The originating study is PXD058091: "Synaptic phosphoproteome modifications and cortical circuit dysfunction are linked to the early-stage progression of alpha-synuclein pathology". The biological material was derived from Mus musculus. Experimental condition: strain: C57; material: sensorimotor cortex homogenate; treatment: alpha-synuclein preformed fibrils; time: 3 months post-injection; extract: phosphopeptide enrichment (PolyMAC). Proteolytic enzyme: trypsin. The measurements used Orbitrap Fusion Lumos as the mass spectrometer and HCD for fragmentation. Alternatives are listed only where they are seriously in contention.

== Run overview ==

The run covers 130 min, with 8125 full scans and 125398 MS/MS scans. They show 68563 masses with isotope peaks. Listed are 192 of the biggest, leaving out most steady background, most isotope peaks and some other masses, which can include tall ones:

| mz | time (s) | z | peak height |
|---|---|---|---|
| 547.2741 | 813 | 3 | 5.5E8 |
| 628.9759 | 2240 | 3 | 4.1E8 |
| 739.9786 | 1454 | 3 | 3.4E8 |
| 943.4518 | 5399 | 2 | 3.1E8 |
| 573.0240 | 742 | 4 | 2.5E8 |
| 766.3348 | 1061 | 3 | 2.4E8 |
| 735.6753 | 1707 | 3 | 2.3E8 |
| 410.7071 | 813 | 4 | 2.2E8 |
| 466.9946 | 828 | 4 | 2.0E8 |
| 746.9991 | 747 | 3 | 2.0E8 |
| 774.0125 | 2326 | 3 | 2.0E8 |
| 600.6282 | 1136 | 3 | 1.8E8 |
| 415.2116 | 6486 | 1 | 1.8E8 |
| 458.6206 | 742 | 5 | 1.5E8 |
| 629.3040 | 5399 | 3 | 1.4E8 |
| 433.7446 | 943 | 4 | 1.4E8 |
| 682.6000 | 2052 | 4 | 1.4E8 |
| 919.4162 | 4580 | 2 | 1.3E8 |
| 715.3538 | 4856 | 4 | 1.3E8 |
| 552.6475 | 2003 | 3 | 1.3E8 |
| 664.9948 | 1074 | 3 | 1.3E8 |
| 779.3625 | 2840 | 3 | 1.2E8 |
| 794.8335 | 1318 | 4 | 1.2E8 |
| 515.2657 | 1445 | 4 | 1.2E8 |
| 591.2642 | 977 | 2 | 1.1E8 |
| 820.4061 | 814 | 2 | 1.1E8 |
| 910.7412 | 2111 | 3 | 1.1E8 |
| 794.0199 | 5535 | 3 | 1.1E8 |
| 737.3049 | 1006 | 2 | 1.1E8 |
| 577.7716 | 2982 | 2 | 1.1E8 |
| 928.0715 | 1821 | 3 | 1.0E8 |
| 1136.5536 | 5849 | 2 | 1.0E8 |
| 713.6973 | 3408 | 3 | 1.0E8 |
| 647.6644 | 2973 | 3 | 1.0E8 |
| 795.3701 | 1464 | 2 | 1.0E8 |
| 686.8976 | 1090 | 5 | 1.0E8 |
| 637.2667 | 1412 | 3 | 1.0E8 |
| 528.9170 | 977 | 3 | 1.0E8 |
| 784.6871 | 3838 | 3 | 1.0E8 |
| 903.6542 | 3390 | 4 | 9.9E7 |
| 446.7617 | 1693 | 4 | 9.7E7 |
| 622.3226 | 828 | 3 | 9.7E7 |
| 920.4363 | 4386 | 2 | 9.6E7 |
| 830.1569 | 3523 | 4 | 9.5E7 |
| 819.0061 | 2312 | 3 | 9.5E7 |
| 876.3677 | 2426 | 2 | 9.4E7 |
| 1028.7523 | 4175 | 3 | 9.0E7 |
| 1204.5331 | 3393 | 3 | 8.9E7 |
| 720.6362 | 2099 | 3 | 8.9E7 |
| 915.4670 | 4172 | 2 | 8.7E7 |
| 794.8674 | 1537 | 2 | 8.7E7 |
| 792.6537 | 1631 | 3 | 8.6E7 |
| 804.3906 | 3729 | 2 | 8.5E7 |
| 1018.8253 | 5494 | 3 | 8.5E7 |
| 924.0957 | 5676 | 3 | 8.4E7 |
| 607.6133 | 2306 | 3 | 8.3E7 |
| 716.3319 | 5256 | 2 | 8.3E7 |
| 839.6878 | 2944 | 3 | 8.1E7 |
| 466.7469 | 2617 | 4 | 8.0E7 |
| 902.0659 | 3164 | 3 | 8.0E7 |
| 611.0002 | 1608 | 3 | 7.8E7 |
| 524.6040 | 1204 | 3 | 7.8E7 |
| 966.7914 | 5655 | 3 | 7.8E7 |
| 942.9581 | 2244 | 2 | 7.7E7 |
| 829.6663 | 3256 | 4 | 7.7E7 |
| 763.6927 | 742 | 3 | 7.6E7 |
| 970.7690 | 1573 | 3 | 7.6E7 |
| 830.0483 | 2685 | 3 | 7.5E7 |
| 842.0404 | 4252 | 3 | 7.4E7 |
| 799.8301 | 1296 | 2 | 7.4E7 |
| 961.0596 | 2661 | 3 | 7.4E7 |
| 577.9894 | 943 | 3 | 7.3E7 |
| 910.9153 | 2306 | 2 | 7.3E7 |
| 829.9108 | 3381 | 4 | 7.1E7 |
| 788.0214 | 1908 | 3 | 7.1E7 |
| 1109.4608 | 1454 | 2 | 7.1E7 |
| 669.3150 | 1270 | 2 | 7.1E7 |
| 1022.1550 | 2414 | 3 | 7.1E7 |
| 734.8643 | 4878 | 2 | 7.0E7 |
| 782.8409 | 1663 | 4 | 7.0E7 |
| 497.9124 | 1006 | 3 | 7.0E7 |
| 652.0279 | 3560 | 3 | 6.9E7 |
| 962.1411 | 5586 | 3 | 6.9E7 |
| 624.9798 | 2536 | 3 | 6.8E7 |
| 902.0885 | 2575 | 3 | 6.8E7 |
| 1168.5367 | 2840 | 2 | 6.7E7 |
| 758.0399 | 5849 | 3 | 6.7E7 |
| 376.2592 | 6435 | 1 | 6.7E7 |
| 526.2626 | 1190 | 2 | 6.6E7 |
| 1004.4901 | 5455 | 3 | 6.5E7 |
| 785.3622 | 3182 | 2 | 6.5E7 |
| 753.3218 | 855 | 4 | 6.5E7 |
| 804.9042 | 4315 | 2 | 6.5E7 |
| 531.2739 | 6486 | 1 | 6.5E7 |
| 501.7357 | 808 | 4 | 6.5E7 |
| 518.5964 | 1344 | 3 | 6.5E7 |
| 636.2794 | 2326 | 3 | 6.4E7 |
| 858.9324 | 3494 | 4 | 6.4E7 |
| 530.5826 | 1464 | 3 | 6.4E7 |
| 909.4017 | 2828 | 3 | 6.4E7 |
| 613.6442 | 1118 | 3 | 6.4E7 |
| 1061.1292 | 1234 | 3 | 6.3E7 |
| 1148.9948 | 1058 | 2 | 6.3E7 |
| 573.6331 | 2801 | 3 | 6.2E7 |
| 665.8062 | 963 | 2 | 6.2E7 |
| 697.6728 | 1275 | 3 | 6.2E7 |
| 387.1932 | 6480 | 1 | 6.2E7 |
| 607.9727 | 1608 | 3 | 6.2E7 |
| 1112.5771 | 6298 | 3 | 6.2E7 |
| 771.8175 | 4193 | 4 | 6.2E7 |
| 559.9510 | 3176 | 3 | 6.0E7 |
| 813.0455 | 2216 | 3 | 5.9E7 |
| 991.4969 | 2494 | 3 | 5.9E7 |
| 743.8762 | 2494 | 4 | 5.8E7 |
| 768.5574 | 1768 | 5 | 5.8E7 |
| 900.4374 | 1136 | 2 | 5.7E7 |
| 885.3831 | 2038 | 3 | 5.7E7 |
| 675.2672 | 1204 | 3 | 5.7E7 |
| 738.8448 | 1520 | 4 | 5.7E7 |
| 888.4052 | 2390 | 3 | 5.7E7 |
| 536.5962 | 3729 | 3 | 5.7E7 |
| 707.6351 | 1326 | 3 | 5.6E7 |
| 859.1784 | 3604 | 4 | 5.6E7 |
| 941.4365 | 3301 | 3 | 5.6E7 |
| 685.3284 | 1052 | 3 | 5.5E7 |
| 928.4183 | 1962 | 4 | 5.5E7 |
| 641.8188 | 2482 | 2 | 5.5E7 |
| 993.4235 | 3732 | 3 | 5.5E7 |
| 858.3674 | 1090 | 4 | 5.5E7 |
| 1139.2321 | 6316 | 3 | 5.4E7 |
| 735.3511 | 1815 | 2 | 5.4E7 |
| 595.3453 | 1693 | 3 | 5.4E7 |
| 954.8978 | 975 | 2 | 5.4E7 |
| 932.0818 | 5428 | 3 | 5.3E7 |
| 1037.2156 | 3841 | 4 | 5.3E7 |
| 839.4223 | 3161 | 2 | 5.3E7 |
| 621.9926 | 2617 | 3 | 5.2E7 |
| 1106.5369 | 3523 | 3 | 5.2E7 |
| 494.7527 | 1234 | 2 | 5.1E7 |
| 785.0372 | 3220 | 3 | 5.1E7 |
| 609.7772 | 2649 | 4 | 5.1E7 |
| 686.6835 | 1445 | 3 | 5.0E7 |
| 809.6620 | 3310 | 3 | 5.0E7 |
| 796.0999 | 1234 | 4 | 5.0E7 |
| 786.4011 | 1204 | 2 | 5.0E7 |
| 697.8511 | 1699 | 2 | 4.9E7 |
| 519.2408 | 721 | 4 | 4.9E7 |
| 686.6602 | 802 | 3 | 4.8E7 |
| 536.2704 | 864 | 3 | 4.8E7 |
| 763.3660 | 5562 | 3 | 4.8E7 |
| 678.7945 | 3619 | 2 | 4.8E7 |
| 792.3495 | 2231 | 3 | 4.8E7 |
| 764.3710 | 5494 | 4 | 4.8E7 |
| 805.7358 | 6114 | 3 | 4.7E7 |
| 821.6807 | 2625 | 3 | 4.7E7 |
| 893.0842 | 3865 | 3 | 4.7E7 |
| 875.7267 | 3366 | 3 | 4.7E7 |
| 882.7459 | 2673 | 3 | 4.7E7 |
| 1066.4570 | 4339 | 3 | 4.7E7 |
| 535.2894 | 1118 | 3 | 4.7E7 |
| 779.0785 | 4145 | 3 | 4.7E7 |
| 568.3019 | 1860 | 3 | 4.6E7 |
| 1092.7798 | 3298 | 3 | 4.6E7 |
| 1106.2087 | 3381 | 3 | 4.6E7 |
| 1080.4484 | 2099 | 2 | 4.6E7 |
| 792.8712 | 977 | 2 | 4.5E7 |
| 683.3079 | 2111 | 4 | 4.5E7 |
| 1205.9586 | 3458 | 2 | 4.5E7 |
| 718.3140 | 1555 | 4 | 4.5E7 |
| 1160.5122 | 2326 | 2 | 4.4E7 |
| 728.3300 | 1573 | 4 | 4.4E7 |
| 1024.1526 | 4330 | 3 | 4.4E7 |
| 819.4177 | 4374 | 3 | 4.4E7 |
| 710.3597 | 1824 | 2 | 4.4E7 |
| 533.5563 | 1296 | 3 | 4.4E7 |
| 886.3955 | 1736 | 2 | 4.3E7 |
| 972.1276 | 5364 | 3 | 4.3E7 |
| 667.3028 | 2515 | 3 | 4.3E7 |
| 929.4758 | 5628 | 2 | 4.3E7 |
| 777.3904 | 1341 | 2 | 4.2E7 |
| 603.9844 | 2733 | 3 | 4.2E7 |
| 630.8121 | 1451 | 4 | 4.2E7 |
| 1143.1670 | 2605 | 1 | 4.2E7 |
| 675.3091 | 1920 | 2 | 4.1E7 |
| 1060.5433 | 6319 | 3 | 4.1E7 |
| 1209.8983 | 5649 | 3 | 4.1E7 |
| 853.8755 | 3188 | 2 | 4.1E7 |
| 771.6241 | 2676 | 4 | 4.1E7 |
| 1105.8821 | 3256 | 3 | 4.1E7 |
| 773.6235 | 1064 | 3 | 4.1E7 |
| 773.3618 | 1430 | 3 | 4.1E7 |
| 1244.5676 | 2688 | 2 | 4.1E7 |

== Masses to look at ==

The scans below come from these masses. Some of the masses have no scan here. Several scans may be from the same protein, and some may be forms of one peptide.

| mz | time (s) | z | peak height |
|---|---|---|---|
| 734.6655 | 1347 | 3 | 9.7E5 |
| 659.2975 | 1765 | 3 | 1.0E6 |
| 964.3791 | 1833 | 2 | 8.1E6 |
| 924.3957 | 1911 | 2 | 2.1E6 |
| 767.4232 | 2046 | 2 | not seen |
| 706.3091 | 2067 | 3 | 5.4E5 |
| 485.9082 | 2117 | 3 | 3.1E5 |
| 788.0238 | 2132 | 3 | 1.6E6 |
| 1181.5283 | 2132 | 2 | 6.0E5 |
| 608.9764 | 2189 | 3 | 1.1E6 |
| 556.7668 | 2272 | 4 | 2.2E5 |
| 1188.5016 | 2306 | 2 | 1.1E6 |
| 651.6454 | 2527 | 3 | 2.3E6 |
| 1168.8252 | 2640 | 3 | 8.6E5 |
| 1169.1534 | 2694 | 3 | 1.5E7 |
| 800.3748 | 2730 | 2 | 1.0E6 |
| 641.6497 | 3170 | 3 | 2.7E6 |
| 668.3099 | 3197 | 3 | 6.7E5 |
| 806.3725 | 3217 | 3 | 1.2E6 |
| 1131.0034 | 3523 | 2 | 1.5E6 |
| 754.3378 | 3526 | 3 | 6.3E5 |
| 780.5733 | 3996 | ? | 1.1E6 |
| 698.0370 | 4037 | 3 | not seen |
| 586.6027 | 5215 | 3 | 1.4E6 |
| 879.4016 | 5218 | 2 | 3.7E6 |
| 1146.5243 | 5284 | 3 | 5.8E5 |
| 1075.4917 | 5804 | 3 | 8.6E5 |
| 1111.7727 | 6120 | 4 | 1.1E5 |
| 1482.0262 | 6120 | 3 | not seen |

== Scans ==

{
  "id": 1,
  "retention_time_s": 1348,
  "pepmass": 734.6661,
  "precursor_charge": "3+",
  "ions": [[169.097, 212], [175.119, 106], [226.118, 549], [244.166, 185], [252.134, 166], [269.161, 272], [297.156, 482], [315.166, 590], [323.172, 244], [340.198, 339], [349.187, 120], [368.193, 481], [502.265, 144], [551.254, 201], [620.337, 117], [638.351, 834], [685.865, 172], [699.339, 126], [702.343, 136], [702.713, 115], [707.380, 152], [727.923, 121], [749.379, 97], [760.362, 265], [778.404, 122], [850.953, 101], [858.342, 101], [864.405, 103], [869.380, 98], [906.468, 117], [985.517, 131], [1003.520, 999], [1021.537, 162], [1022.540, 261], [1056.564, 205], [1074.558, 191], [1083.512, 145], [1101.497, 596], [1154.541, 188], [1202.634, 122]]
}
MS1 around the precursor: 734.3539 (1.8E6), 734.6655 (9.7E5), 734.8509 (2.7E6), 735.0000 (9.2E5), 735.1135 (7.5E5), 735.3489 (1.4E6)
Assigned peaks:
749.379  y7
864.405  y8
1101.497  prec++
Sequence: KLEEALS[Phospho]TEGAEDTGNSDKK
Confidence: unlikely, 35%
Runners-up: KLEEALST[Phospho]EGAEDTGNSDKK (unlikely, 25%)
Positional isomers that this scan does not fully resolve.
Protein: Protein phosphatase 1G (Ppm1g, Q61074), if the peptide is right

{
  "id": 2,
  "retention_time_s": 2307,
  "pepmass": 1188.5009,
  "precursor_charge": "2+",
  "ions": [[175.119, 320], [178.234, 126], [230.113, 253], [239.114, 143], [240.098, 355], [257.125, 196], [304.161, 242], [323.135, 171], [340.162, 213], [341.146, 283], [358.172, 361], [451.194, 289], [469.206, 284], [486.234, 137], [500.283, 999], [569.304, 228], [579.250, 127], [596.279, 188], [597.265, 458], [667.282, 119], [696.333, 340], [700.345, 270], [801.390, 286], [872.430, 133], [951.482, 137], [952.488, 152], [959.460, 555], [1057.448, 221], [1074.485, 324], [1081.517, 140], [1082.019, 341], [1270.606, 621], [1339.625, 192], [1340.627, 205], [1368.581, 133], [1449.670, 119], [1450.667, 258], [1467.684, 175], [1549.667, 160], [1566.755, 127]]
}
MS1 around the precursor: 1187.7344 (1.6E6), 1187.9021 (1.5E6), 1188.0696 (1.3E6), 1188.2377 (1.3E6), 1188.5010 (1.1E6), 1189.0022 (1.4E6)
Assigned peaks:
175.119  y1
304.161  y2
500.283  y4
667.282  y5
1057.448  y9
1368.581  y12
257.125  b2
358.172  b3
486.234  b4
569.304  y5-H3PO4
700.345  y6-H3PO4
801.390  y7-H3PO4
872.430  y8-H3PO4
959.460  y9-H3PO4
1074.485  y10-H3PO4
1270.606  y12-H3PO4
239.114  b2-H2O
240.098  b2-NH3
340.162  b3-H2O
341.146  b3-NH3
469.206  b4-NH3
596.279  b5-H2O
597.265  b5-NH3
696.333  b6-NH3
230.113  QT internal
Sequence: QQTQQVQS[Phospho]PVDSATMS[Phospho]PVER
Confidence: confident, 99%
Protein: RAS protein activator like 2 (Rasal2, E9PW37)

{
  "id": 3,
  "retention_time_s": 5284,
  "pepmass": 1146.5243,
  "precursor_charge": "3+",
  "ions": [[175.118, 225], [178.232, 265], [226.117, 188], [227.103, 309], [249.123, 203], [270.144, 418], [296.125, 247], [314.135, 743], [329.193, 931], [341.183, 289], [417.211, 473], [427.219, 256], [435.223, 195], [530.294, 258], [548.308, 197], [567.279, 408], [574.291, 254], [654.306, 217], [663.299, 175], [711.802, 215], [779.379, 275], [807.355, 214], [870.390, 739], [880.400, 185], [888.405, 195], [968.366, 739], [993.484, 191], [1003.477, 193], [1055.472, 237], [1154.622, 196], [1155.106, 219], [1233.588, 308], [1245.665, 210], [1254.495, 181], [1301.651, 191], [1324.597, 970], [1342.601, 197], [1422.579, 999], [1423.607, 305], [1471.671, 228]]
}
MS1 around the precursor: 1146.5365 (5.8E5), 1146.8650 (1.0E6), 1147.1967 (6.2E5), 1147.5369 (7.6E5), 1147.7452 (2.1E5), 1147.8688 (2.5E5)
Assigned peaks:
175.118  y1
329.193  y3
968.366  y8
1254.495  y11
1422.579  y13
711.802  y13++
435.223  b4
548.308  b5
870.390  y8-H3PO4
1055.472  y10-H3PO4
1324.597  y13-H3PO4
1471.671  y14-H3PO4
270.144  b3-H2O
417.211  b4-H2O
530.294  b5-H2O
226.117  QP internal
227.103  PE internal
249.123  TF internal
296.125  PTD-H2O internal
314.135  PTD internal
341.183  PTAA internal
427.219  PTDI internal
567.279  PEPTAA internal
574.291  PTDIF internal
Sequence: SVTFIEAQPEPTAAPTDIFPATGQPQSC[Carbamidomethyl]S[Phospho]PGR
Confidence: likely, 70%
Runners-up: SVTFIEAQPEPTAAPTDIFPATGQPQS[Phospho]C[Carbamidomethyl]SPGR (unlikely, 15%)
Positional isomers that this scan does not fully resolve.
Protein: Protein unc-80 homolog (Unc80, Q8BLN6)

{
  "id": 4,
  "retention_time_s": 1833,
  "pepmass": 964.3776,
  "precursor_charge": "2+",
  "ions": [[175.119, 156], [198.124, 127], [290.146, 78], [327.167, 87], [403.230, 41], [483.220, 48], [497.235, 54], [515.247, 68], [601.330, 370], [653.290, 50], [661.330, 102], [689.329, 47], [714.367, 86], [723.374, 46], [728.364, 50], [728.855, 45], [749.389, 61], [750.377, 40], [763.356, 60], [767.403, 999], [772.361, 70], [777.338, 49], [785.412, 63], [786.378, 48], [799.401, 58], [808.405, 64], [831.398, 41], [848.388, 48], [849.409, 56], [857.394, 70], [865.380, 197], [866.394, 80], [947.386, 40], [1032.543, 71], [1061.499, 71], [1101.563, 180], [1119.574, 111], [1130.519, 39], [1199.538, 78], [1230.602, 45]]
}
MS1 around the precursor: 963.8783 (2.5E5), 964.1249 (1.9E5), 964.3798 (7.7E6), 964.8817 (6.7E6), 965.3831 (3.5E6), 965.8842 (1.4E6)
Assigned peaks:
175.119  y1
290.146  y2
403.230  y3
601.330  y5
865.380  y7
1061.499  y9
767.403  y7-H3PO4
1130.519  y10-H3PO4
515.247  b5-H2O
Sequence: TSSKES[Phospho]S[Phospho]PVPS[Phospho]PTLDR
Confidence: unlikely, 20%
Runners-up: T[Phospho]SSKESS[Phospho]PVPS[Phospho]PTLDR (unlikely, 15%); TS[Phospho]SKESS[Phospho]PVPS[Phospho]PTLDR (unlikely, 15%); TSS[Phospho]KESS[Phospho]PVPS[Phospho]PTLDR (unlikely, 15%)
Positional isomers that this scan does not fully resolve.
Protein: Spectrin beta chain, non-erythrocytic 1 (Sptbn1, Q62261), if the peptide is right

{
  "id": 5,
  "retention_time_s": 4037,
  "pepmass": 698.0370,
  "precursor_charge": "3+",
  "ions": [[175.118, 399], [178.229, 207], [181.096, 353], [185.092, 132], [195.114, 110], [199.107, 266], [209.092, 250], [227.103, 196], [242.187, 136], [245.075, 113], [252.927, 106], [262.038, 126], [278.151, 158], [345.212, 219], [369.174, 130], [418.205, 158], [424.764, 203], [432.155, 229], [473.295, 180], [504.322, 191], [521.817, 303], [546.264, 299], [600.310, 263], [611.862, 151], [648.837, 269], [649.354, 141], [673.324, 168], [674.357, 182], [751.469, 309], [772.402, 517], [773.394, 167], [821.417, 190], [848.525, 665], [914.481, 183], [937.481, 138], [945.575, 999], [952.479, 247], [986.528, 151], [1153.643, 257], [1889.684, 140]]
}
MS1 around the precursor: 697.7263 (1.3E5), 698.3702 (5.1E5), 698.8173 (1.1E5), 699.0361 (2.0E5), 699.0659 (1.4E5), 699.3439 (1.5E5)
Assigned peaks:
345.212  y3
751.469  y7
848.525  y8
424.764  y8++
945.575  y9
473.295  y9++
521.817  y10++
242.187  b2
673.324  b6
772.402  b7
611.862  y12-H3PO4++
952.479  b9-H3PO4
181.096  PT-H2O internal
195.114  PP internal
199.107  PT internal
432.155  NDMA internal
Sequence: LKNDMAVPT[Phospho]PPPPPVLPTK
Confidence: probable, 90%
Protein: Mediator of RNA polymerase II transcription subunit 15 (Med15, Q924H2)

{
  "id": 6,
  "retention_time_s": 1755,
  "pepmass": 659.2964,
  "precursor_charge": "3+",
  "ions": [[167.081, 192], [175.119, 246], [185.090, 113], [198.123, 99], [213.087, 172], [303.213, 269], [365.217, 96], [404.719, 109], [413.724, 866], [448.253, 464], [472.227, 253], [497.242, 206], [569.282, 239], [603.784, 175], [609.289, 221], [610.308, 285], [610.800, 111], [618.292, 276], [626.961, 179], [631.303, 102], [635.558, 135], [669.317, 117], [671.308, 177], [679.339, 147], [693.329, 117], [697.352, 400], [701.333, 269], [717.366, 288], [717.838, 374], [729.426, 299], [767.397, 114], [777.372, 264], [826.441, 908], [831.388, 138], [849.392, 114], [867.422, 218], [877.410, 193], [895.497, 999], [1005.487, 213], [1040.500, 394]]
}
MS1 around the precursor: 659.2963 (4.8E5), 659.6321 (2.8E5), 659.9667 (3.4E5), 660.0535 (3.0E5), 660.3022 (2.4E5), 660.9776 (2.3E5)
Assigned peaks:
303.213  y2
729.426  y6
365.217  y6++
497.242  y8++
895.497  y8-H3PO4
448.253  y8-H3PO4++
Sequence: TS[Phospho]SKESSPVPS[Phospho]PTLDRK
Confidence: unlikely, 15%
Runners-up: TSSKESS[Phospho]PVPS[Phospho]PTLDRK (unlikely, 15%); TSS[Phospho]KESSPVPS[Phospho]PTLDRK (unlikely, 10%); T[Phospho]SSKESSPVPS[Phospho]PTLDRK (unlikely, 10%)
Positional isomers that this scan does not fully resolve.
Protein: Spectrin beta chain, non-erythrocytic 1 (Sptbn1, Q62261), if the peptide is right

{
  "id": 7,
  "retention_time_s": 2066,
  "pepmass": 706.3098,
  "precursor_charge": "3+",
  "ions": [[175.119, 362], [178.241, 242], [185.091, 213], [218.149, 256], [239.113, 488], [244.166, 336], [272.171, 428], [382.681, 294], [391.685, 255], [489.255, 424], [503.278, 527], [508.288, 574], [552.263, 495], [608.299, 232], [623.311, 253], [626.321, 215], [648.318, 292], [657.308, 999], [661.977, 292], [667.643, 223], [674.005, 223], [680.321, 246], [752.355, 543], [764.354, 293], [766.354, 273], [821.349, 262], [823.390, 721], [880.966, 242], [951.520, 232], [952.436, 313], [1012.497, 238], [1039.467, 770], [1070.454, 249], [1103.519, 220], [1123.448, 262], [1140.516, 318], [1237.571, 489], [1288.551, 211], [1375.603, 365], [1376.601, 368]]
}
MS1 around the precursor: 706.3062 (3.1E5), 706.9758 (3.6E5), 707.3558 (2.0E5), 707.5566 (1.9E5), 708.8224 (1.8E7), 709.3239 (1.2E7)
Assigned peaks:
175.119  y1
508.288  y4
623.311  y5
752.355  y6
823.390  y7
952.436  y8
1039.467  y9
1140.516  y10
1237.571  y11
239.113  b2
489.255  b4
626.321  b5
608.299  b5-H2O
391.685  b7-H3PO4++
Sequence: HTLHHSS[Phospho]PTSEAEDFVSR
Confidence: likely, 75%
Runners-up: HTLHHS[Phospho]SPTSEAEDFVSR (unlikely, 20%)
Positional isomers that this scan does not fully resolve.
Protein: Netrin receptor UNC5A (Unc5a, Q8K1S4)

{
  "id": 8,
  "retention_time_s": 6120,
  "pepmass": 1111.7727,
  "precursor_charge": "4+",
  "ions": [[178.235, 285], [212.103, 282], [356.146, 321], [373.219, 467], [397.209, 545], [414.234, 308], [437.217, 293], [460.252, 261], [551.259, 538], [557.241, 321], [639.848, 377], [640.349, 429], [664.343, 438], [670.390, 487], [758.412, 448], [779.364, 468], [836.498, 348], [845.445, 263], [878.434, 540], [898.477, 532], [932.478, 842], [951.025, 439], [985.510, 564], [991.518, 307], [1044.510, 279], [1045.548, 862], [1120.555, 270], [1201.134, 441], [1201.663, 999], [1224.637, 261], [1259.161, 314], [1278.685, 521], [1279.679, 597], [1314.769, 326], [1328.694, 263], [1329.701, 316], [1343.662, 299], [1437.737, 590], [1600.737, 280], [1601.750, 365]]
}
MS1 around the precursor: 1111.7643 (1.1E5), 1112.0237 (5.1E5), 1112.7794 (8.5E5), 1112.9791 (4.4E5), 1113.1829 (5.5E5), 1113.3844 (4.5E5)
Assigned peaks:
373.219  y3
460.252  y4
670.390  y6
898.477  y8
985.510  y9
1278.685  y12
639.848  y12++
397.209  b4
557.241  b5
1343.662  b12
1600.737  b14
356.146  PEE internal
640.349  y12++ iso1
1279.679  y12 iso1
1601.750  b14 iso1
Sequence: [Gln->pyro-Glu]-QLTAC[Carbamidomethyl]PELPHNVQEILGLAQPEEPSS[Phospho]PS[Phospho]PPVSPMPLSPTR
Confidence: possible, 40%
Runners-up: [Gln->pyro-Glu]-QLTAC[Carbamidomethyl]PELPHNVQEILGLAQPEEPS[Phospho]S[Phospho]PSPPVSPMPLSPTR (unlikely, 30%); [Gln->pyro-Glu]-QLTAC[Carbamidomethyl]PELPHNVQEILGLAQPEEPS[Phospho]SPS[Phospho]PPVSPMPLSPTR (unlikely, 15%)
Positional isomers that this scan does not fully resolve.
Protein: TBC1 domain family member 17 (Tbc1d17, Q8BYH7)

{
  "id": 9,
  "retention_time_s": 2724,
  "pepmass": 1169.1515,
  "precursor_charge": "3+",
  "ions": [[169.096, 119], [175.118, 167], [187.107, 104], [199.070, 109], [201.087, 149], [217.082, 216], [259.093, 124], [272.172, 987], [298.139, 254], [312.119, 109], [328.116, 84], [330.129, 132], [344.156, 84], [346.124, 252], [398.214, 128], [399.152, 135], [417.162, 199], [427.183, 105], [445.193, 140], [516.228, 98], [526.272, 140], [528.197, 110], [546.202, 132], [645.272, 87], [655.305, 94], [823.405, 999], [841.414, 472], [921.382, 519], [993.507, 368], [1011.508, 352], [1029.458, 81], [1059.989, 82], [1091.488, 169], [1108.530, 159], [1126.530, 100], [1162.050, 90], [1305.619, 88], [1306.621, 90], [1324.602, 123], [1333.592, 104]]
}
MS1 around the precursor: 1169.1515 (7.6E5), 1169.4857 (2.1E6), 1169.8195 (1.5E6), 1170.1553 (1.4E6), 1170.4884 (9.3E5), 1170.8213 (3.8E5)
Assigned peaks:
175.118  y1
272.172  y2
921.382  y8
1091.488  y10
1333.592  y12
187.107  b2
445.193  b4
516.228  b5
645.272  b6
398.214  y4-H3PO4
526.272  y5-H3PO4
823.405  y8-H3PO4
993.507  y10-H3PO4
169.096  b2-H2O
298.139  b3-H2O
427.183  b4-H2O
199.070  SE-H2O internal
201.087  EA internal
217.082  SE internal
259.093  EE internal
312.119  EEA-H2O internal
328.116  SEE-H2O internal
330.129  EEA internal
344.156  SQQ internal
346.124  SEE internal
417.162  SEEA internal
Sequence: VSEEAESQQWDTSKGDQVS[Phospho]QNGLPAEQGS[Phospho]PR as its M+1 isotope
Confidence: likely, 65%
Runners-up: VSEEAESQQWDTS[Phospho]KGDQVSQNGLPAEQGS[Phospho]PR as its M+1 isotope (unlikely, 10%); VSEEAES[Phospho]QQWDTSKGDQVSQNGLPAEQGS[Phospho]PR as its M+1 isotope (unlikely, 10%); VSEEAESQQWDT[Phospho]SKGDQVSQNGLPAEQGS[Phospho]PR as its M+1 isotope (unlikely, 5%)
Positional isomers that this scan does not fully resolve.
Protein: Spectrin beta chain, non-erythrocytic 1 (Sptbn1, Q62261)

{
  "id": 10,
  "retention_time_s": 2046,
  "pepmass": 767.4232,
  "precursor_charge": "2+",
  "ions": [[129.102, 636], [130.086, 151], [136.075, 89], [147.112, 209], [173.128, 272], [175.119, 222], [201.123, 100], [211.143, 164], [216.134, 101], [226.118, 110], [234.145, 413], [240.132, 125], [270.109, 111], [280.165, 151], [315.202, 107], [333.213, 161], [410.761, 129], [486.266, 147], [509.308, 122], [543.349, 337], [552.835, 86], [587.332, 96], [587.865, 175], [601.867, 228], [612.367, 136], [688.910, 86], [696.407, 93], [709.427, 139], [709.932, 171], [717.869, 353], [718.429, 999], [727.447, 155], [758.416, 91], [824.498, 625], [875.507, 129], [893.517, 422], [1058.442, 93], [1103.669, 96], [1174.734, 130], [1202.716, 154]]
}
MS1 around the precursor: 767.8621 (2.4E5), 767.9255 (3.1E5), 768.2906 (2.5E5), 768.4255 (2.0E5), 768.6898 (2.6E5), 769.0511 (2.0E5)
Assigned peaks:
147.112  y1
234.145  y2
333.213  y3
543.349  y5
201.123  b2
486.266  b4
696.407  b6
824.498  b7
129.102  y1-H2O
130.086  y1-NH3
216.134  y2-H2O
315.202  y3-H2O
612.367  y6-H3PO4
893.517  b8-H3PO4
1202.716  b11-H3PO4
601.867  b11-H3PO4++
173.128  a2
718.429  prec-H3PO4++
758.416  prec-H2O++
211.143  PL internal
Sequence: SIERPLKS[Phospho]PLVSK
Confidence: confident, 99%
Protein: GTPase-activating Rap/Ran-GAP domain-like protein 3 (Garnl3, Q3V0G7)

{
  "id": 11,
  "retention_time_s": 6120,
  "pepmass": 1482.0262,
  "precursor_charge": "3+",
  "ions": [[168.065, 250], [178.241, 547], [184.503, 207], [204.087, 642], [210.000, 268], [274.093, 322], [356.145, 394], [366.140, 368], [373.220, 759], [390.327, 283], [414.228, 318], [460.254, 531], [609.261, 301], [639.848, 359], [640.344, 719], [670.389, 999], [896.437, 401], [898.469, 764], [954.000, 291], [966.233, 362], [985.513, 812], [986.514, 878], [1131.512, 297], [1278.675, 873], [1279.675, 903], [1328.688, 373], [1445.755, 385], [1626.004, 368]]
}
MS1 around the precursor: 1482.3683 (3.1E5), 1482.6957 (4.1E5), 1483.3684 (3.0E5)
Assigned peaks:
373.220  y3
460.254  y4
670.389  y6
985.513  y9
639.848  y12++
1445.755  y14-NH3
356.145  PEE internal
366.140  LT[Phospho]A internal
986.514  y9 iso1
Sequence: [Gln->pyro-Glu]-QLT[Phospho]AC[Carbamidomethyl]PELPHNVQEILGLAQPEEPSS[Phospho]PSPPVSPMPLSPTR
Confidence: unlikely, 25%
Runners-up: [Gln->pyro-Glu]-QLT[Phospho]AC[Carbamidomethyl]PELPHNVQEILGLAQPEEPS[Phospho]SPSPPVSPMPLSPTR (unlikely, 10%); [Gln->pyro-Glu]-QLT[Phospho]AC[Carbamidomethyl]PELPHNVQEILGLAQPEEPSSPS[Phospho]PPVSPMPLSPTR (unlikely, 10%); [Gln->pyro-Glu]-QLTAC[Carbamidomethyl]PELPHNVQEILGLAQPEEPSS[Phospho]PS[Phospho]PPVSPMPLSPTR (unlikely, 5%)
Positional isomers that this scan does not fully resolve.
Protein: TBC1 domain family member 17 (Tbc1d17, Q8BYH7), if the peptide is right

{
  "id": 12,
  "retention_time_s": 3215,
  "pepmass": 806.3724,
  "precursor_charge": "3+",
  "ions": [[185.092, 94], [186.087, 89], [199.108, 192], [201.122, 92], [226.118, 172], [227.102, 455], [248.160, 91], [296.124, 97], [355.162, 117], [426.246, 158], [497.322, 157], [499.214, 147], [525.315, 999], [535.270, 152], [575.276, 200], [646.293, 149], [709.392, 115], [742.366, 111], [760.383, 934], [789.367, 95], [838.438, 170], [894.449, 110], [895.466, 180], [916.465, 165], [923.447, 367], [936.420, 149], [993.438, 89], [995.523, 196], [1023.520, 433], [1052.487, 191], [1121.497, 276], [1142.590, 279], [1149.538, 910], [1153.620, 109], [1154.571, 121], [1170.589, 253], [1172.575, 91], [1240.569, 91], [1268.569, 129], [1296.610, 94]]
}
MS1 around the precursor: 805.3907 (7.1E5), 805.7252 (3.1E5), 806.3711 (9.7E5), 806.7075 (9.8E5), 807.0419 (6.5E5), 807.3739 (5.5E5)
Assigned peaks:
248.160  y2
535.270  y5
760.383  y7
923.447  y8
1052.487  y9
1149.538  y10
575.276  y10++
1296.610  y11
936.420  b8
993.438  b9
1121.497  b10
1268.569  b11
742.366  y7-H2O
426.246  b4-H3PO4
525.315  b5-H3PO4
709.392  b7-H3PO4
789.367  b7-H2O
838.438  b8-H3PO4
895.466  b9-H3PO4
1023.520  b10-H3PO4
1170.589  b11-H3PO4
1240.569  a11
185.092  PS internal
186.087  GQ internal
199.108  PE-CO internal
201.122  TV internal
226.118  PQ internal
227.102  PE internal
355.162  PQE internal
499.214  PSEGQ internal
Sequence: RTVS[Phospho]VPSEGQFPEYPQEGTTK
Confidence: likely, 80%
Runners-up: RT[Phospho]VSVPSEGQFPEYPQEGTTK (unlikely, 20%)
Positional isomers that this scan does not fully resolve.
Protein: RAS protein activator like 2 (Rasal2, E9PW37)

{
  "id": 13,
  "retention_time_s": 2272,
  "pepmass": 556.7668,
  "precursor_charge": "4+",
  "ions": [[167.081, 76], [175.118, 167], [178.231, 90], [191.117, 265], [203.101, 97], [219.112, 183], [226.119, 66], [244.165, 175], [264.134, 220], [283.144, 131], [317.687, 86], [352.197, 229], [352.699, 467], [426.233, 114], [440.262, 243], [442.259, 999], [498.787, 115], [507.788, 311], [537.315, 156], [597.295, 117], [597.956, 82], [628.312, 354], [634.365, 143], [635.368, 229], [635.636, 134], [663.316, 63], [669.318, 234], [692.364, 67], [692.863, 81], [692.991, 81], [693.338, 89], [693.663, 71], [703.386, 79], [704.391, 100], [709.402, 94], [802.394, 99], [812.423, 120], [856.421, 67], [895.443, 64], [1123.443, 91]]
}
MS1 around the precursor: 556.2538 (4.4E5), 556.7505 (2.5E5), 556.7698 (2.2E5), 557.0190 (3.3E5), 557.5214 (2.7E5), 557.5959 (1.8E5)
Assigned peaks:
175.118  y1
442.259  y7++
628.312  y10++
692.364  y11++
802.394  y13++
895.443  y15++
597.295  y15+++
635.636  y16+++
669.318  y17+++
692.991  y18+++
219.112  b2
191.117  a2
226.119  PQ internal
709.402  PQVIRD internal
692.863  y11++ iso1
Sequence: FATDGEGYKPC[Carbamidomethyl]DPQVIRDR
Confidence: confident, 99%
Protein: Spectrin beta chain, non-erythrocytic 1 (Sptbn1, Q62261)

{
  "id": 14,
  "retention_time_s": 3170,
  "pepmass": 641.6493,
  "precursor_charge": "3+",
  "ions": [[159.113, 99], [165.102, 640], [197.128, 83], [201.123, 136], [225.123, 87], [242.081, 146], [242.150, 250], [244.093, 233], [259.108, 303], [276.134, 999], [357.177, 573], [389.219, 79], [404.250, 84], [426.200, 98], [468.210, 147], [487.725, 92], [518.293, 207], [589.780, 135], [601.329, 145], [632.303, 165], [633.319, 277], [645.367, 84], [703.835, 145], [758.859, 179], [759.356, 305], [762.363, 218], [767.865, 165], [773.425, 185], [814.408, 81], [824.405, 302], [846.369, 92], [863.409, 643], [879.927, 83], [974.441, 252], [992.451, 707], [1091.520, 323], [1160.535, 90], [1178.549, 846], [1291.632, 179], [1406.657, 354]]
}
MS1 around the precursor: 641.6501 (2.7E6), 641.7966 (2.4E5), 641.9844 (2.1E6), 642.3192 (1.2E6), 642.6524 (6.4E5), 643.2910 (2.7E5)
Assigned peaks:
404.250  y3
518.293  y4
633.319  y5
762.363  y6
863.409  y7
992.451  y8
1091.520  y9
1178.549  y10
589.780  y10++
1291.632  y11
1406.657  y12
703.835  y12++
767.865  y13++
276.134  b2
389.219  b3
632.303  b5
974.441  y8-H2O
487.725  y8-H2O++
1160.535  y10-H2O
758.859  y13-H2O++
759.356  y13-NH3++
259.108  b2-NH3
814.408  b7-H2O
201.123  IS internal
242.150  QI internal
244.093  QD internal
357.177  IQD internal
Sequence: FQIQDISVETEDNKEK
Confidence: confident, 99%
Protein: Spectrin beta chain, non-erythrocytic 1 (Sptbn1, Q62261)

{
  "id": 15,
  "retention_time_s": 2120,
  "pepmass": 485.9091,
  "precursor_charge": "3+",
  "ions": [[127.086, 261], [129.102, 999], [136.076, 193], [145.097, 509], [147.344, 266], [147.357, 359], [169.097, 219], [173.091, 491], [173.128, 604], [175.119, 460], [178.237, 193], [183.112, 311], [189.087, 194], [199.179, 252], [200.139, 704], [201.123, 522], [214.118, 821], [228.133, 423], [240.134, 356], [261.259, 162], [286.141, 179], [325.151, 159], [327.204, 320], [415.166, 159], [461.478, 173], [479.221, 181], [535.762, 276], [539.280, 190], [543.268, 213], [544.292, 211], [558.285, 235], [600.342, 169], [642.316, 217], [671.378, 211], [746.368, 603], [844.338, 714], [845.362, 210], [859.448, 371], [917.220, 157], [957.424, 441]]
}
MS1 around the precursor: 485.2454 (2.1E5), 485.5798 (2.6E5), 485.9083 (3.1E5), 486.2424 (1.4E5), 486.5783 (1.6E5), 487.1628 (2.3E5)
Assigned peaks:
415.166  y3
844.338  y7
957.424  y8
479.221  y8++
535.762  y9++
642.316  y11++
173.091  b2
189.087  y2-H3PO4
746.368  y7-H3PO4
859.448  y8-H3PO4
145.097  a2
286.141  LGD internal
327.204  VNL internal
Sequence: ATVNLLGDEKKS[Phospho]T
Confidence: possible, 55%
Runners-up: ATVNLLGDEKKST[Phospho] (possible, 45%)
Positional isomers that this scan does not fully resolve.
Protein: Receptor expression-enhancing protein (Reep5, G3X8R0)

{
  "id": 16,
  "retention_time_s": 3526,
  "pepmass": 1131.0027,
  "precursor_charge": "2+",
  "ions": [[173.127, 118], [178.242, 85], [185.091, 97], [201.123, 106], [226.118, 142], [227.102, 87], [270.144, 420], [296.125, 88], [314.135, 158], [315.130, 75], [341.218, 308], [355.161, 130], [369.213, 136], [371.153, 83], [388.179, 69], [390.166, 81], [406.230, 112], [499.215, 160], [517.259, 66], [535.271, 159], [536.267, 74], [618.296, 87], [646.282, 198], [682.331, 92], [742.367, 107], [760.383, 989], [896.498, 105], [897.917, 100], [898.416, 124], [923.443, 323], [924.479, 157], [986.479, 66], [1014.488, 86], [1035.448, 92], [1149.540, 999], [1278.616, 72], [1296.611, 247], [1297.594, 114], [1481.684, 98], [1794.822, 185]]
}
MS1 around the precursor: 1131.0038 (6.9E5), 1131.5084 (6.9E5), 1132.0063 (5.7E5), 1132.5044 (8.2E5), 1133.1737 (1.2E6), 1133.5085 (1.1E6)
Assigned peaks:
406.230  y4
535.271  y5
760.383  y7
923.443  y8
1149.540  y10
1296.611  y11
1481.684  y13
1794.822  y16
897.917  y16++
201.123  b2
517.259  y5-H2O
742.367  y7-H2O
1035.448  y9-NH3
1278.616  y11-H2O
270.144  b3-H3PO4
369.213  b4-H3PO4
682.331  b7-H3PO4
1014.488  b10-H3PO4
173.127  a2
185.091  PS internal
226.118  PQ internal
227.102  PE internal
296.125  PSE-H2O internal
314.135  PSE internal
315.130  EGQ internal
355.161  PQE internal
371.153  PSEG internal
390.166  PEY internal
499.215  PSEGQ internal
646.282  PSEGQF internal
898.416  y16++ iso1
Sequence: TVS[Phospho]VPSEGQFPEYPQEGTTK
Confidence: probable, 95%
Protein: RAS protein activator like 2 (Rasal2, E9PW37)

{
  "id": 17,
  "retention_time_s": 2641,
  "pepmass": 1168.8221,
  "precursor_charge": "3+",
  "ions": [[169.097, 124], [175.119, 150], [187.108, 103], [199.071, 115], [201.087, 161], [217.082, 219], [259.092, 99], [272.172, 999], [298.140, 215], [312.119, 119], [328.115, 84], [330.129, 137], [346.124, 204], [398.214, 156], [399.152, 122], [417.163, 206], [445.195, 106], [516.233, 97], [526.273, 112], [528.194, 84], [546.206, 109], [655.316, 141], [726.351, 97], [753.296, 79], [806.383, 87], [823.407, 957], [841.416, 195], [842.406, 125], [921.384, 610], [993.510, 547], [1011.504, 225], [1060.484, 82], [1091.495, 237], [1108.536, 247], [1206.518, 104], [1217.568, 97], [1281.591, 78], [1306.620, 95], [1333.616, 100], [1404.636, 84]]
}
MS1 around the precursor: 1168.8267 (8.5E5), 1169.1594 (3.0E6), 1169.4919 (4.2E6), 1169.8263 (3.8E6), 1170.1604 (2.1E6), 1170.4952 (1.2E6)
Assigned peaks:
175.119  y1
272.172  y2
753.296  y6
921.384  y8
1091.495  y10
187.108  b2
445.195  b4
516.233  b5
398.214  y4-H3PO4
526.273  y5-H3PO4
655.316  y6-H3PO4
726.351  y7-H3PO4
823.407  y8-H3PO4
993.510  y10-H3PO4
169.097  b2-H2O
298.140  b3-H2O
199.071  SE-H2O internal
201.087  EA internal
217.082  SE internal
259.092  EE internal
312.119  EEA-H2O internal
328.115  SEE-H2O internal
330.129  EEA internal
346.124  SEE internal
417.163  SEEA internal
Sequence: VSEEAESQQWDTSKGDQVS[Phospho]QNGLPAEQGS[Phospho]PR
Confidence: possible, 55%
Runners-up: VSEEAES[Phospho]QQWDTSKGDQVSQNGLPAEQGS[Phospho]PR (unlikely, 15%); VSEEAESQQWDTS[Phospho]KGDQVSQNGLPAEQGS[Phospho]PR (unlikely, 10%); VSEEAESQQWDT[Phospho]SKGDQVSQNGLPAEQGS[Phospho]PR (unlikely, 5%)
Positional isomers that this scan does not fully resolve.
Protein: Spectrin beta chain, non-erythrocytic 1 (Sptbn1, Q62261)

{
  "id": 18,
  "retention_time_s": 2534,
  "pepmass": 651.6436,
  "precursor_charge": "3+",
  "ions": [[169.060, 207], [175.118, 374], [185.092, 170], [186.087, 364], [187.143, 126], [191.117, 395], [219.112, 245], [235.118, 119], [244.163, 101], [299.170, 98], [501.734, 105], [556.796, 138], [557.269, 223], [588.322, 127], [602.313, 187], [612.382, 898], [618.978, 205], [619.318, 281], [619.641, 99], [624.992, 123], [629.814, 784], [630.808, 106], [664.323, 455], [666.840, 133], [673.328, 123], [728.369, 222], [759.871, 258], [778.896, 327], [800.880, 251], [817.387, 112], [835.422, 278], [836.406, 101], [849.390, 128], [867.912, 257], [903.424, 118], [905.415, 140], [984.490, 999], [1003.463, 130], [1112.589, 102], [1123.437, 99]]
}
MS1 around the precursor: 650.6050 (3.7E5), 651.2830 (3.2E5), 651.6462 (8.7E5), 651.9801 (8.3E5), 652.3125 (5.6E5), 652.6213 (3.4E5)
Against scan 13, the neutral mass is about 271.13 Da lighter. The peaks in common include that scan's b2 and y1. Shifted by that mass, divided by the ion's charge: that scan's y11++ to 556.796 (y9++ here), y13++ to 666.840 (y11++ here), y15++ to 759.871 (y13++ here).
Assigned peaks:
175.118  y1
612.382  y5
984.490  y8
1112.589  y9
556.796  y9++
666.840  y11++
759.871  y13++
817.387  y14++
867.912  y15++
903.424  y16++
219.112  b2
629.814  y10-NH3++
191.117  a2
Sequence: FATDGEGYKPC[Carbamidomethyl]DPQVIR
Confidence: confident, 99%
Protein: Spectrin beta chain, non-erythrocytic 1 (Sptbn1, Q62261)

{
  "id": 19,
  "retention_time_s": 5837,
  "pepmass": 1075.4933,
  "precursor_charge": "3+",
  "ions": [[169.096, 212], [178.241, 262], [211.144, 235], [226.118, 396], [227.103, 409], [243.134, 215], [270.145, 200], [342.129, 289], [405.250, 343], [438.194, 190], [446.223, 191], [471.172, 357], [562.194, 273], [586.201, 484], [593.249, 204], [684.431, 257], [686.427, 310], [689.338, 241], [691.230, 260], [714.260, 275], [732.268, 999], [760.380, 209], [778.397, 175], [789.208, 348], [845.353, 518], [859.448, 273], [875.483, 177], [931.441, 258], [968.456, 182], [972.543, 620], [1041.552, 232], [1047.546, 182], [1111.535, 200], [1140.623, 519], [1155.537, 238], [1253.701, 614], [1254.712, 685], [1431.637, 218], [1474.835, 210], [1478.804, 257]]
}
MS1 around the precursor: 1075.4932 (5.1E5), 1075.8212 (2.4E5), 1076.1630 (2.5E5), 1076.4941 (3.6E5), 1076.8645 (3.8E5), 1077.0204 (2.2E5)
Assigned peaks:
732.268  y7
845.353  y8
169.096  b2
686.427  b7
1041.552  b10
1140.623  b11
1253.701  b12
1478.804  b14
714.260  y7-H2O
342.129  PED internal
405.250  PLPP internal
438.194  PQPD internal
471.172  PEDE internal
789.208  PDS[Phospho]S[Phospho]LE internal
1254.712  b12 iso1
Sequence: APLPPPLPEEVIPQPDS[Phospho]S[Phospho]LEILPEDEDGA
Confidence: probable, 90%
Protein: TBC1 domain family member 17 (Tbc1d17, Q8BYH7)

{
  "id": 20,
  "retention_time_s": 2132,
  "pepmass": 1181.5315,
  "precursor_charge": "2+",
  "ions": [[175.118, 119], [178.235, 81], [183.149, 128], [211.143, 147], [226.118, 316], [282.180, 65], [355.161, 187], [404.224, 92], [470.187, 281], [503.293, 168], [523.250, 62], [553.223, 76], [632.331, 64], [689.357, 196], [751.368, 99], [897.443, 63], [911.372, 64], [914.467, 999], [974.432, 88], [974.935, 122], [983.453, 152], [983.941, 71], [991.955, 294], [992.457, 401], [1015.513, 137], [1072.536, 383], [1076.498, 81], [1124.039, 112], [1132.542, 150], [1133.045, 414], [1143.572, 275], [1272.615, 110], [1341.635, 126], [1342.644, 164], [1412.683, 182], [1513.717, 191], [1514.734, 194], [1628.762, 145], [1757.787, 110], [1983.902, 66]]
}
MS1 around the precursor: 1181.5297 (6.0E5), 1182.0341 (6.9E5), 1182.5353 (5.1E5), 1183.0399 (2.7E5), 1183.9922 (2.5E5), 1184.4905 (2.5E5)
Assigned peaks:
175.118  y1
404.224  y3
503.293  y4
632.331  y5
689.357  y6
914.467  y8
1015.513  y9
1072.536  y10
1143.572  y11
1272.615  y12
211.143  b2
282.180  b3
897.443  y8-NH3
1341.635  y13-H3PO4
1412.683  y14-H3PO4
1513.717  y15-H3PO4
1757.787  y17-H3PO4
991.955  y19-H3PO4++
992.457  b10-H3PO4
183.149  a2
1132.542  prec-H3PO4++
226.118  PQ internal
355.161  PQE internal
470.187  PQED internal
523.250  PAPQE internal
1342.644  y13-H3PO4 iso1
Sequence: LPAPQEDTAS[Phospho]EAGTPQGEVQTR
Confidence: confident, 99%
Protein: RNA-binding protein Raly (Raly, Q64012)

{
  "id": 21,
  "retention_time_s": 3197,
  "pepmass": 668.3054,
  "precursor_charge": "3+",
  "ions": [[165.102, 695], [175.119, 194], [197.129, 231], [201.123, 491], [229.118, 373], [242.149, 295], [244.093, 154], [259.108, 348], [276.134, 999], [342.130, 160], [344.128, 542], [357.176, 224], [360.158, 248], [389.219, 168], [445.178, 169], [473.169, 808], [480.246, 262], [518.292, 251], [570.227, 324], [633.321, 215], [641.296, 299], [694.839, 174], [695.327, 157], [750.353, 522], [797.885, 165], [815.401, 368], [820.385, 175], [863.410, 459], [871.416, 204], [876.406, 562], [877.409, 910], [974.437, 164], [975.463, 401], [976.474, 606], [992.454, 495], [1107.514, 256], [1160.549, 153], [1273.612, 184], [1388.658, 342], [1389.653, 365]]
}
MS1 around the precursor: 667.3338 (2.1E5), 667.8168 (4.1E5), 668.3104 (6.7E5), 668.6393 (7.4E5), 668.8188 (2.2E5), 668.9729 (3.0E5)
Against scan 14, this peptide measures about 79.97 Da heavier. Recurring here: scan 14's b2, b3, y4, y5, y7 and y8.
Assigned peaks:
518.292  y4
633.321  y5
863.410  y7
992.454  y8
276.134  b2
389.219  b3
974.437  y8-H2O
1160.549  y10-H3PO4
1388.658  y12-H3PO4
259.108  b2-NH3
357.176  IQD internal
1389.653  y12-H3PO4 iso1
Sequence: FQIQDIS[Phospho]VETEDNKEK
Confidence: confident, 99%
Protein: Spectrin beta chain, non-erythrocytic 1 (Sptbn1, Q62261)

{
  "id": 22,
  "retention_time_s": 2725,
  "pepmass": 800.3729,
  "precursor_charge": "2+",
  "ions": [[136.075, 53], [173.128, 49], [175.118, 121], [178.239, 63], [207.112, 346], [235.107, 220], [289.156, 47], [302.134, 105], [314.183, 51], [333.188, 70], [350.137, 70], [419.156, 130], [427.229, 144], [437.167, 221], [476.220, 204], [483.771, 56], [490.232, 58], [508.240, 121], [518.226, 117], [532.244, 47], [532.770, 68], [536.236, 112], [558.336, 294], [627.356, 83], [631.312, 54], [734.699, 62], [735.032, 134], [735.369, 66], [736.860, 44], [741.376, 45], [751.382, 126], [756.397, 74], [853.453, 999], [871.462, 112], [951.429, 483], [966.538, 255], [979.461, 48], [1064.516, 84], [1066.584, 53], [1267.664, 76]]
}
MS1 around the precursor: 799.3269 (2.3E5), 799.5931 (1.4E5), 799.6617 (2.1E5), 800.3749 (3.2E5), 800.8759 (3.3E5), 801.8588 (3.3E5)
Assigned peaks:
175.118  y1
333.188  y3
558.336  y5
951.429  y8
476.220  y8++
1064.516  y9
235.107  b2
437.167  b4
536.236  b5
627.356  y6-H3PO4
756.397  y7-H3PO4
853.453  y8-H3PO4
427.229  y8-H3PO4++
966.538  y9-H3PO4
483.771  y9-H3PO4++
1267.664  y12-H3PO4
419.156  b4-H2O
518.226  b5-H2O
631.312  b6-H2O
207.112  a2
508.240  a5
751.382  prec-H3PO4++
302.134  SDV internal
350.137  FSD internal
Sequence: SFSDVLPES[Phospho]PKSAR
Confidence: confident, 99%
Protein: GTPase-activating Rap/Ran-GAP domain-like protein 3 (Garnl3, Q3V0G7)

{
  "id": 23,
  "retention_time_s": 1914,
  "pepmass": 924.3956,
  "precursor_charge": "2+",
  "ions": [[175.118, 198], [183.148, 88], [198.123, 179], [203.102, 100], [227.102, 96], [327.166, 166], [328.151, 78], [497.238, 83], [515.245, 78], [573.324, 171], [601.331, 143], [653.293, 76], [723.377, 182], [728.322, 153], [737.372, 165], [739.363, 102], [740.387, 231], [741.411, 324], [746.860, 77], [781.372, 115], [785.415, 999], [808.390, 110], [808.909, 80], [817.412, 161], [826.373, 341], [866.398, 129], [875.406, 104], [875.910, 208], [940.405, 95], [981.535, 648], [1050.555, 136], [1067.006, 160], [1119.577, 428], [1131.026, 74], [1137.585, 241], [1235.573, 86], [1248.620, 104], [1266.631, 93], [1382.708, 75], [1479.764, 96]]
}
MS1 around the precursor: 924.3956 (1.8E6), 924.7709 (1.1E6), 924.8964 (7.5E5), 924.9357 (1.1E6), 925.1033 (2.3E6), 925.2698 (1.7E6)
Assigned peaks:
175.118  y1
601.331  y5
785.415  y7
981.535  y9
1235.573  y11
746.860  y13++
1050.555  y10-H3PO4
1137.585  y11-H3PO4
1266.631  y12-H3PO4
781.372  y14-H3PO4++
515.245  b5-H3PO4
875.406  prec-H3PO4++
875.910  prec-H3PO4++ iso1
Sequence: TSS[Phospho]KESS[Phospho]PVPSPTLDR
Confidence: likely, 65%
Runners-up: T[Phospho]SSKESS[Phospho]PVPSPTLDR (unlikely, 20%); TS[Phospho]SKESS[Phospho]PVPSPTLDR (unlikely, 10%)
Positional isomers that this scan does not fully resolve.
Protein: Spectrin beta chain, non-erythrocytic 1 (Sptbn1, Q62261)

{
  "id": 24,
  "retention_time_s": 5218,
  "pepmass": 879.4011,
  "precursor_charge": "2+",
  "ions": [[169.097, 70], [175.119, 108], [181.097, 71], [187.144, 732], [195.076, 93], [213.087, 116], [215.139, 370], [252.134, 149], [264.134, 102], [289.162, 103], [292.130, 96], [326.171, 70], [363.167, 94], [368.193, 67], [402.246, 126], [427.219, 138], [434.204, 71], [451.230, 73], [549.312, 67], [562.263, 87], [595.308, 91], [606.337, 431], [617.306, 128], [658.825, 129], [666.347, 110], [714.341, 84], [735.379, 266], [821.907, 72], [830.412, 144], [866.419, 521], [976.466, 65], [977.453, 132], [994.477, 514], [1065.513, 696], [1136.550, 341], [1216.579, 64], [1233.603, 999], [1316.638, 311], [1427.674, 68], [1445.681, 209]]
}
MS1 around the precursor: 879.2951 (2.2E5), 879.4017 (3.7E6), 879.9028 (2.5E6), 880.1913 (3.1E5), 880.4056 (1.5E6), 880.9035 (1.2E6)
Assigned peaks:
175.119  y1
289.162  y2
402.246  y3
549.312  y4
606.337  y5
735.379  y6
866.419  y7
994.477  y8
1065.513  y9
1136.550  y10
1233.603  y11
617.306  y11++
215.139  b2
976.466  y8-H2O
977.453  y8-NH3
1216.579  y11-NH3
1316.638  y12-H3PO4
658.825  y12-H3PO4++
1445.681  y13-H3PO4
326.171  b3-H2O
427.219  b4-H3PO4
595.308  b6-H3PO4
666.347  b7-H3PO4
187.144  a2
830.412  prec-H3PO4++
169.097  PA internal
368.193  PAAQ internal
Sequence: TLET[Phospho]PAAQMEGFLNR
Confidence: confident, 99%
Protein: Spectrin beta chain, non-erythrocytic 1 (Sptbn1, Q62261)

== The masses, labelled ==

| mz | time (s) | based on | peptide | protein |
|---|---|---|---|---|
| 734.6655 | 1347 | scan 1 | KLEEALS[Phospho]TEGAEDTGNSDKK (only a guess) | Ppm1g, if the peptide is right |
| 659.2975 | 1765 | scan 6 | TS[Phospho]SKESSPVPS[Phospho]PTLDRK (only a guess) | Sptbn1, if the peptide is right |
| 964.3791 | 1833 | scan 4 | TSSKES[Phospho]S[Phospho]PVPS[Phospho]PTLDR (only a guess) | Sptbn1, if the peptide is right |
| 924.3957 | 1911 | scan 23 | TSS[Phospho]KESS[Phospho]PVPSPTLDR (site uncertain) | Sptbn1 |
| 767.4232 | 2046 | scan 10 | SIERPLKS[Phospho]PLVSK | Garnl3 |
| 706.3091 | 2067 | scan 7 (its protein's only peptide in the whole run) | HTLHHSS[Phospho]PTSEAEDFVSR (site uncertain) | Unc5a (rests on one peptide) |
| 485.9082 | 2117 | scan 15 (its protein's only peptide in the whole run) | ATVNLLGDEKKS[Phospho]T (site uncertain) | Reep5 (rests on one peptide) |
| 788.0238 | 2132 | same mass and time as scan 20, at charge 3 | LPAPQEDTAS[Phospho]EAGTPQGEVQTR | Raly |
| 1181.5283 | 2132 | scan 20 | LPAPQEDTAS[Phospho]EAGTPQGEVQTR | Raly |
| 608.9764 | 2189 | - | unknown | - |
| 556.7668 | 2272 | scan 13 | FATDGEGYKPC[Carbamidomethyl]DPQVIRDR | Sptbn1 |
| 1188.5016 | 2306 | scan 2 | QQTQQVQS[Phospho]PVDSATMS[Phospho]PVER | Rasal2 |
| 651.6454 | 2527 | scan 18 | FATDGEGYKPC[Carbamidomethyl]DPQVIR | Sptbn1 |
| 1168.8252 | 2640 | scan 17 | VSEEAESQQWDTSKGDQVS[Phospho]QNGLPAEQGS[Phospho]PR (site uncertain) | Sptbn1 |
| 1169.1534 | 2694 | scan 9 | VSEEAESQQWDTSKGDQVS[Phospho]QNGLPAEQGS[Phospho]PR as its M+1 isotope (site uncertain) | Sptbn1 |
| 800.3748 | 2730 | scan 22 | SFSDVLPES[Phospho]PKSAR | Garnl3 |
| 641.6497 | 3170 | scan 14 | FQIQDISVETEDNKEK | Sptbn1 |
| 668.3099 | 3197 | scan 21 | FQIQDIS[Phospho]VETEDNKEK | Sptbn1 |
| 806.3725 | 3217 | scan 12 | RTVS[Phospho]VPSEGQFPEYPQEGTTK (site uncertain) | Rasal2 |
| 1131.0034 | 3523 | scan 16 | TVS[Phospho]VPSEGQFPEYPQEGTTK | Rasal2 |
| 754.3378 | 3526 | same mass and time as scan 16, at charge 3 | TVS[Phospho]VPSEGQFPEYPQEGTTK | Rasal2 |
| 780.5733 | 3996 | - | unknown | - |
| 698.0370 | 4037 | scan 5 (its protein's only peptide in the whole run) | LKNDMAVPT[Phospho]PPPPPVLPTK | Med15 (rests on one peptide) |
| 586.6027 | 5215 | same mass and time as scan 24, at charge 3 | TLET[Phospho]PAAQMEGFLNR | Sptbn1 |
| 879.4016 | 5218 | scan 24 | TLET[Phospho]PAAQMEGFLNR | Sptbn1 |
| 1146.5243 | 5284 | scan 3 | SVTFIEAQPEPTAAPTDIFPATGQPQSC[Carbamidomethyl]S[Phospho]PGR (site uncertain) | Unc80 |
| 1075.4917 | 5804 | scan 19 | APLPPPLPEEVIPQPDS[Phospho]S[Phospho]LEILPEDEDGA | Tbc1d17 |
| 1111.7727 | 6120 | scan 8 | [Gln->pyro-Glu]-QLTAC[Carbamidomethyl]PELPHNVQEILGLAQPEEPSS[Phospho]PS[Phospho]PPVSPMPLSPTR (site uncertain) | Tbc1d17 |
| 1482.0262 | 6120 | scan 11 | [Gln->pyro-Glu]-QLT[Phospho]AC[Carbamidomethyl]PELPHNVQEILGLAQPEEPSS[Phospho]PSPPVSPMPLSPTR (only a guess) | Tbc1d17, if the peptide is right |

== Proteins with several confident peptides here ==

- Scans 2, 12 and 16: 3 peptides of RAS protein activator like 2 (Rasal2, E9PW37). These scans cover residues 130-150 and 1086-1105 of its 1286 residues.
- Scans 8 and 19: 2 peptides of TBC1 domain family member 17 (Tbc1d17, Q8BYH7). These scans cover residues 577-645 of its 645 residues. Scan 11 may belong here too.
- Scans 9, 13, 14, 17, 18, 21, 23 and 24: 6 peptides of Spectrin beta chain, non-erythrocytic 1 (Sptbn1, Q62261). These scans cover residues 157-172, 594-612, 2109-2139, 2158-2173 and 2191-2205 of its 2363 residues. Scans 4 and 6 may belong here too.
- Scans 10 and 22: 2 peptides of GTPase-activating Rap/Ran-GAP domain-like protein 3 (Garnl3, Q3V0G7). These scans cover residues 447-460 and 886-898 of its 1038 residues.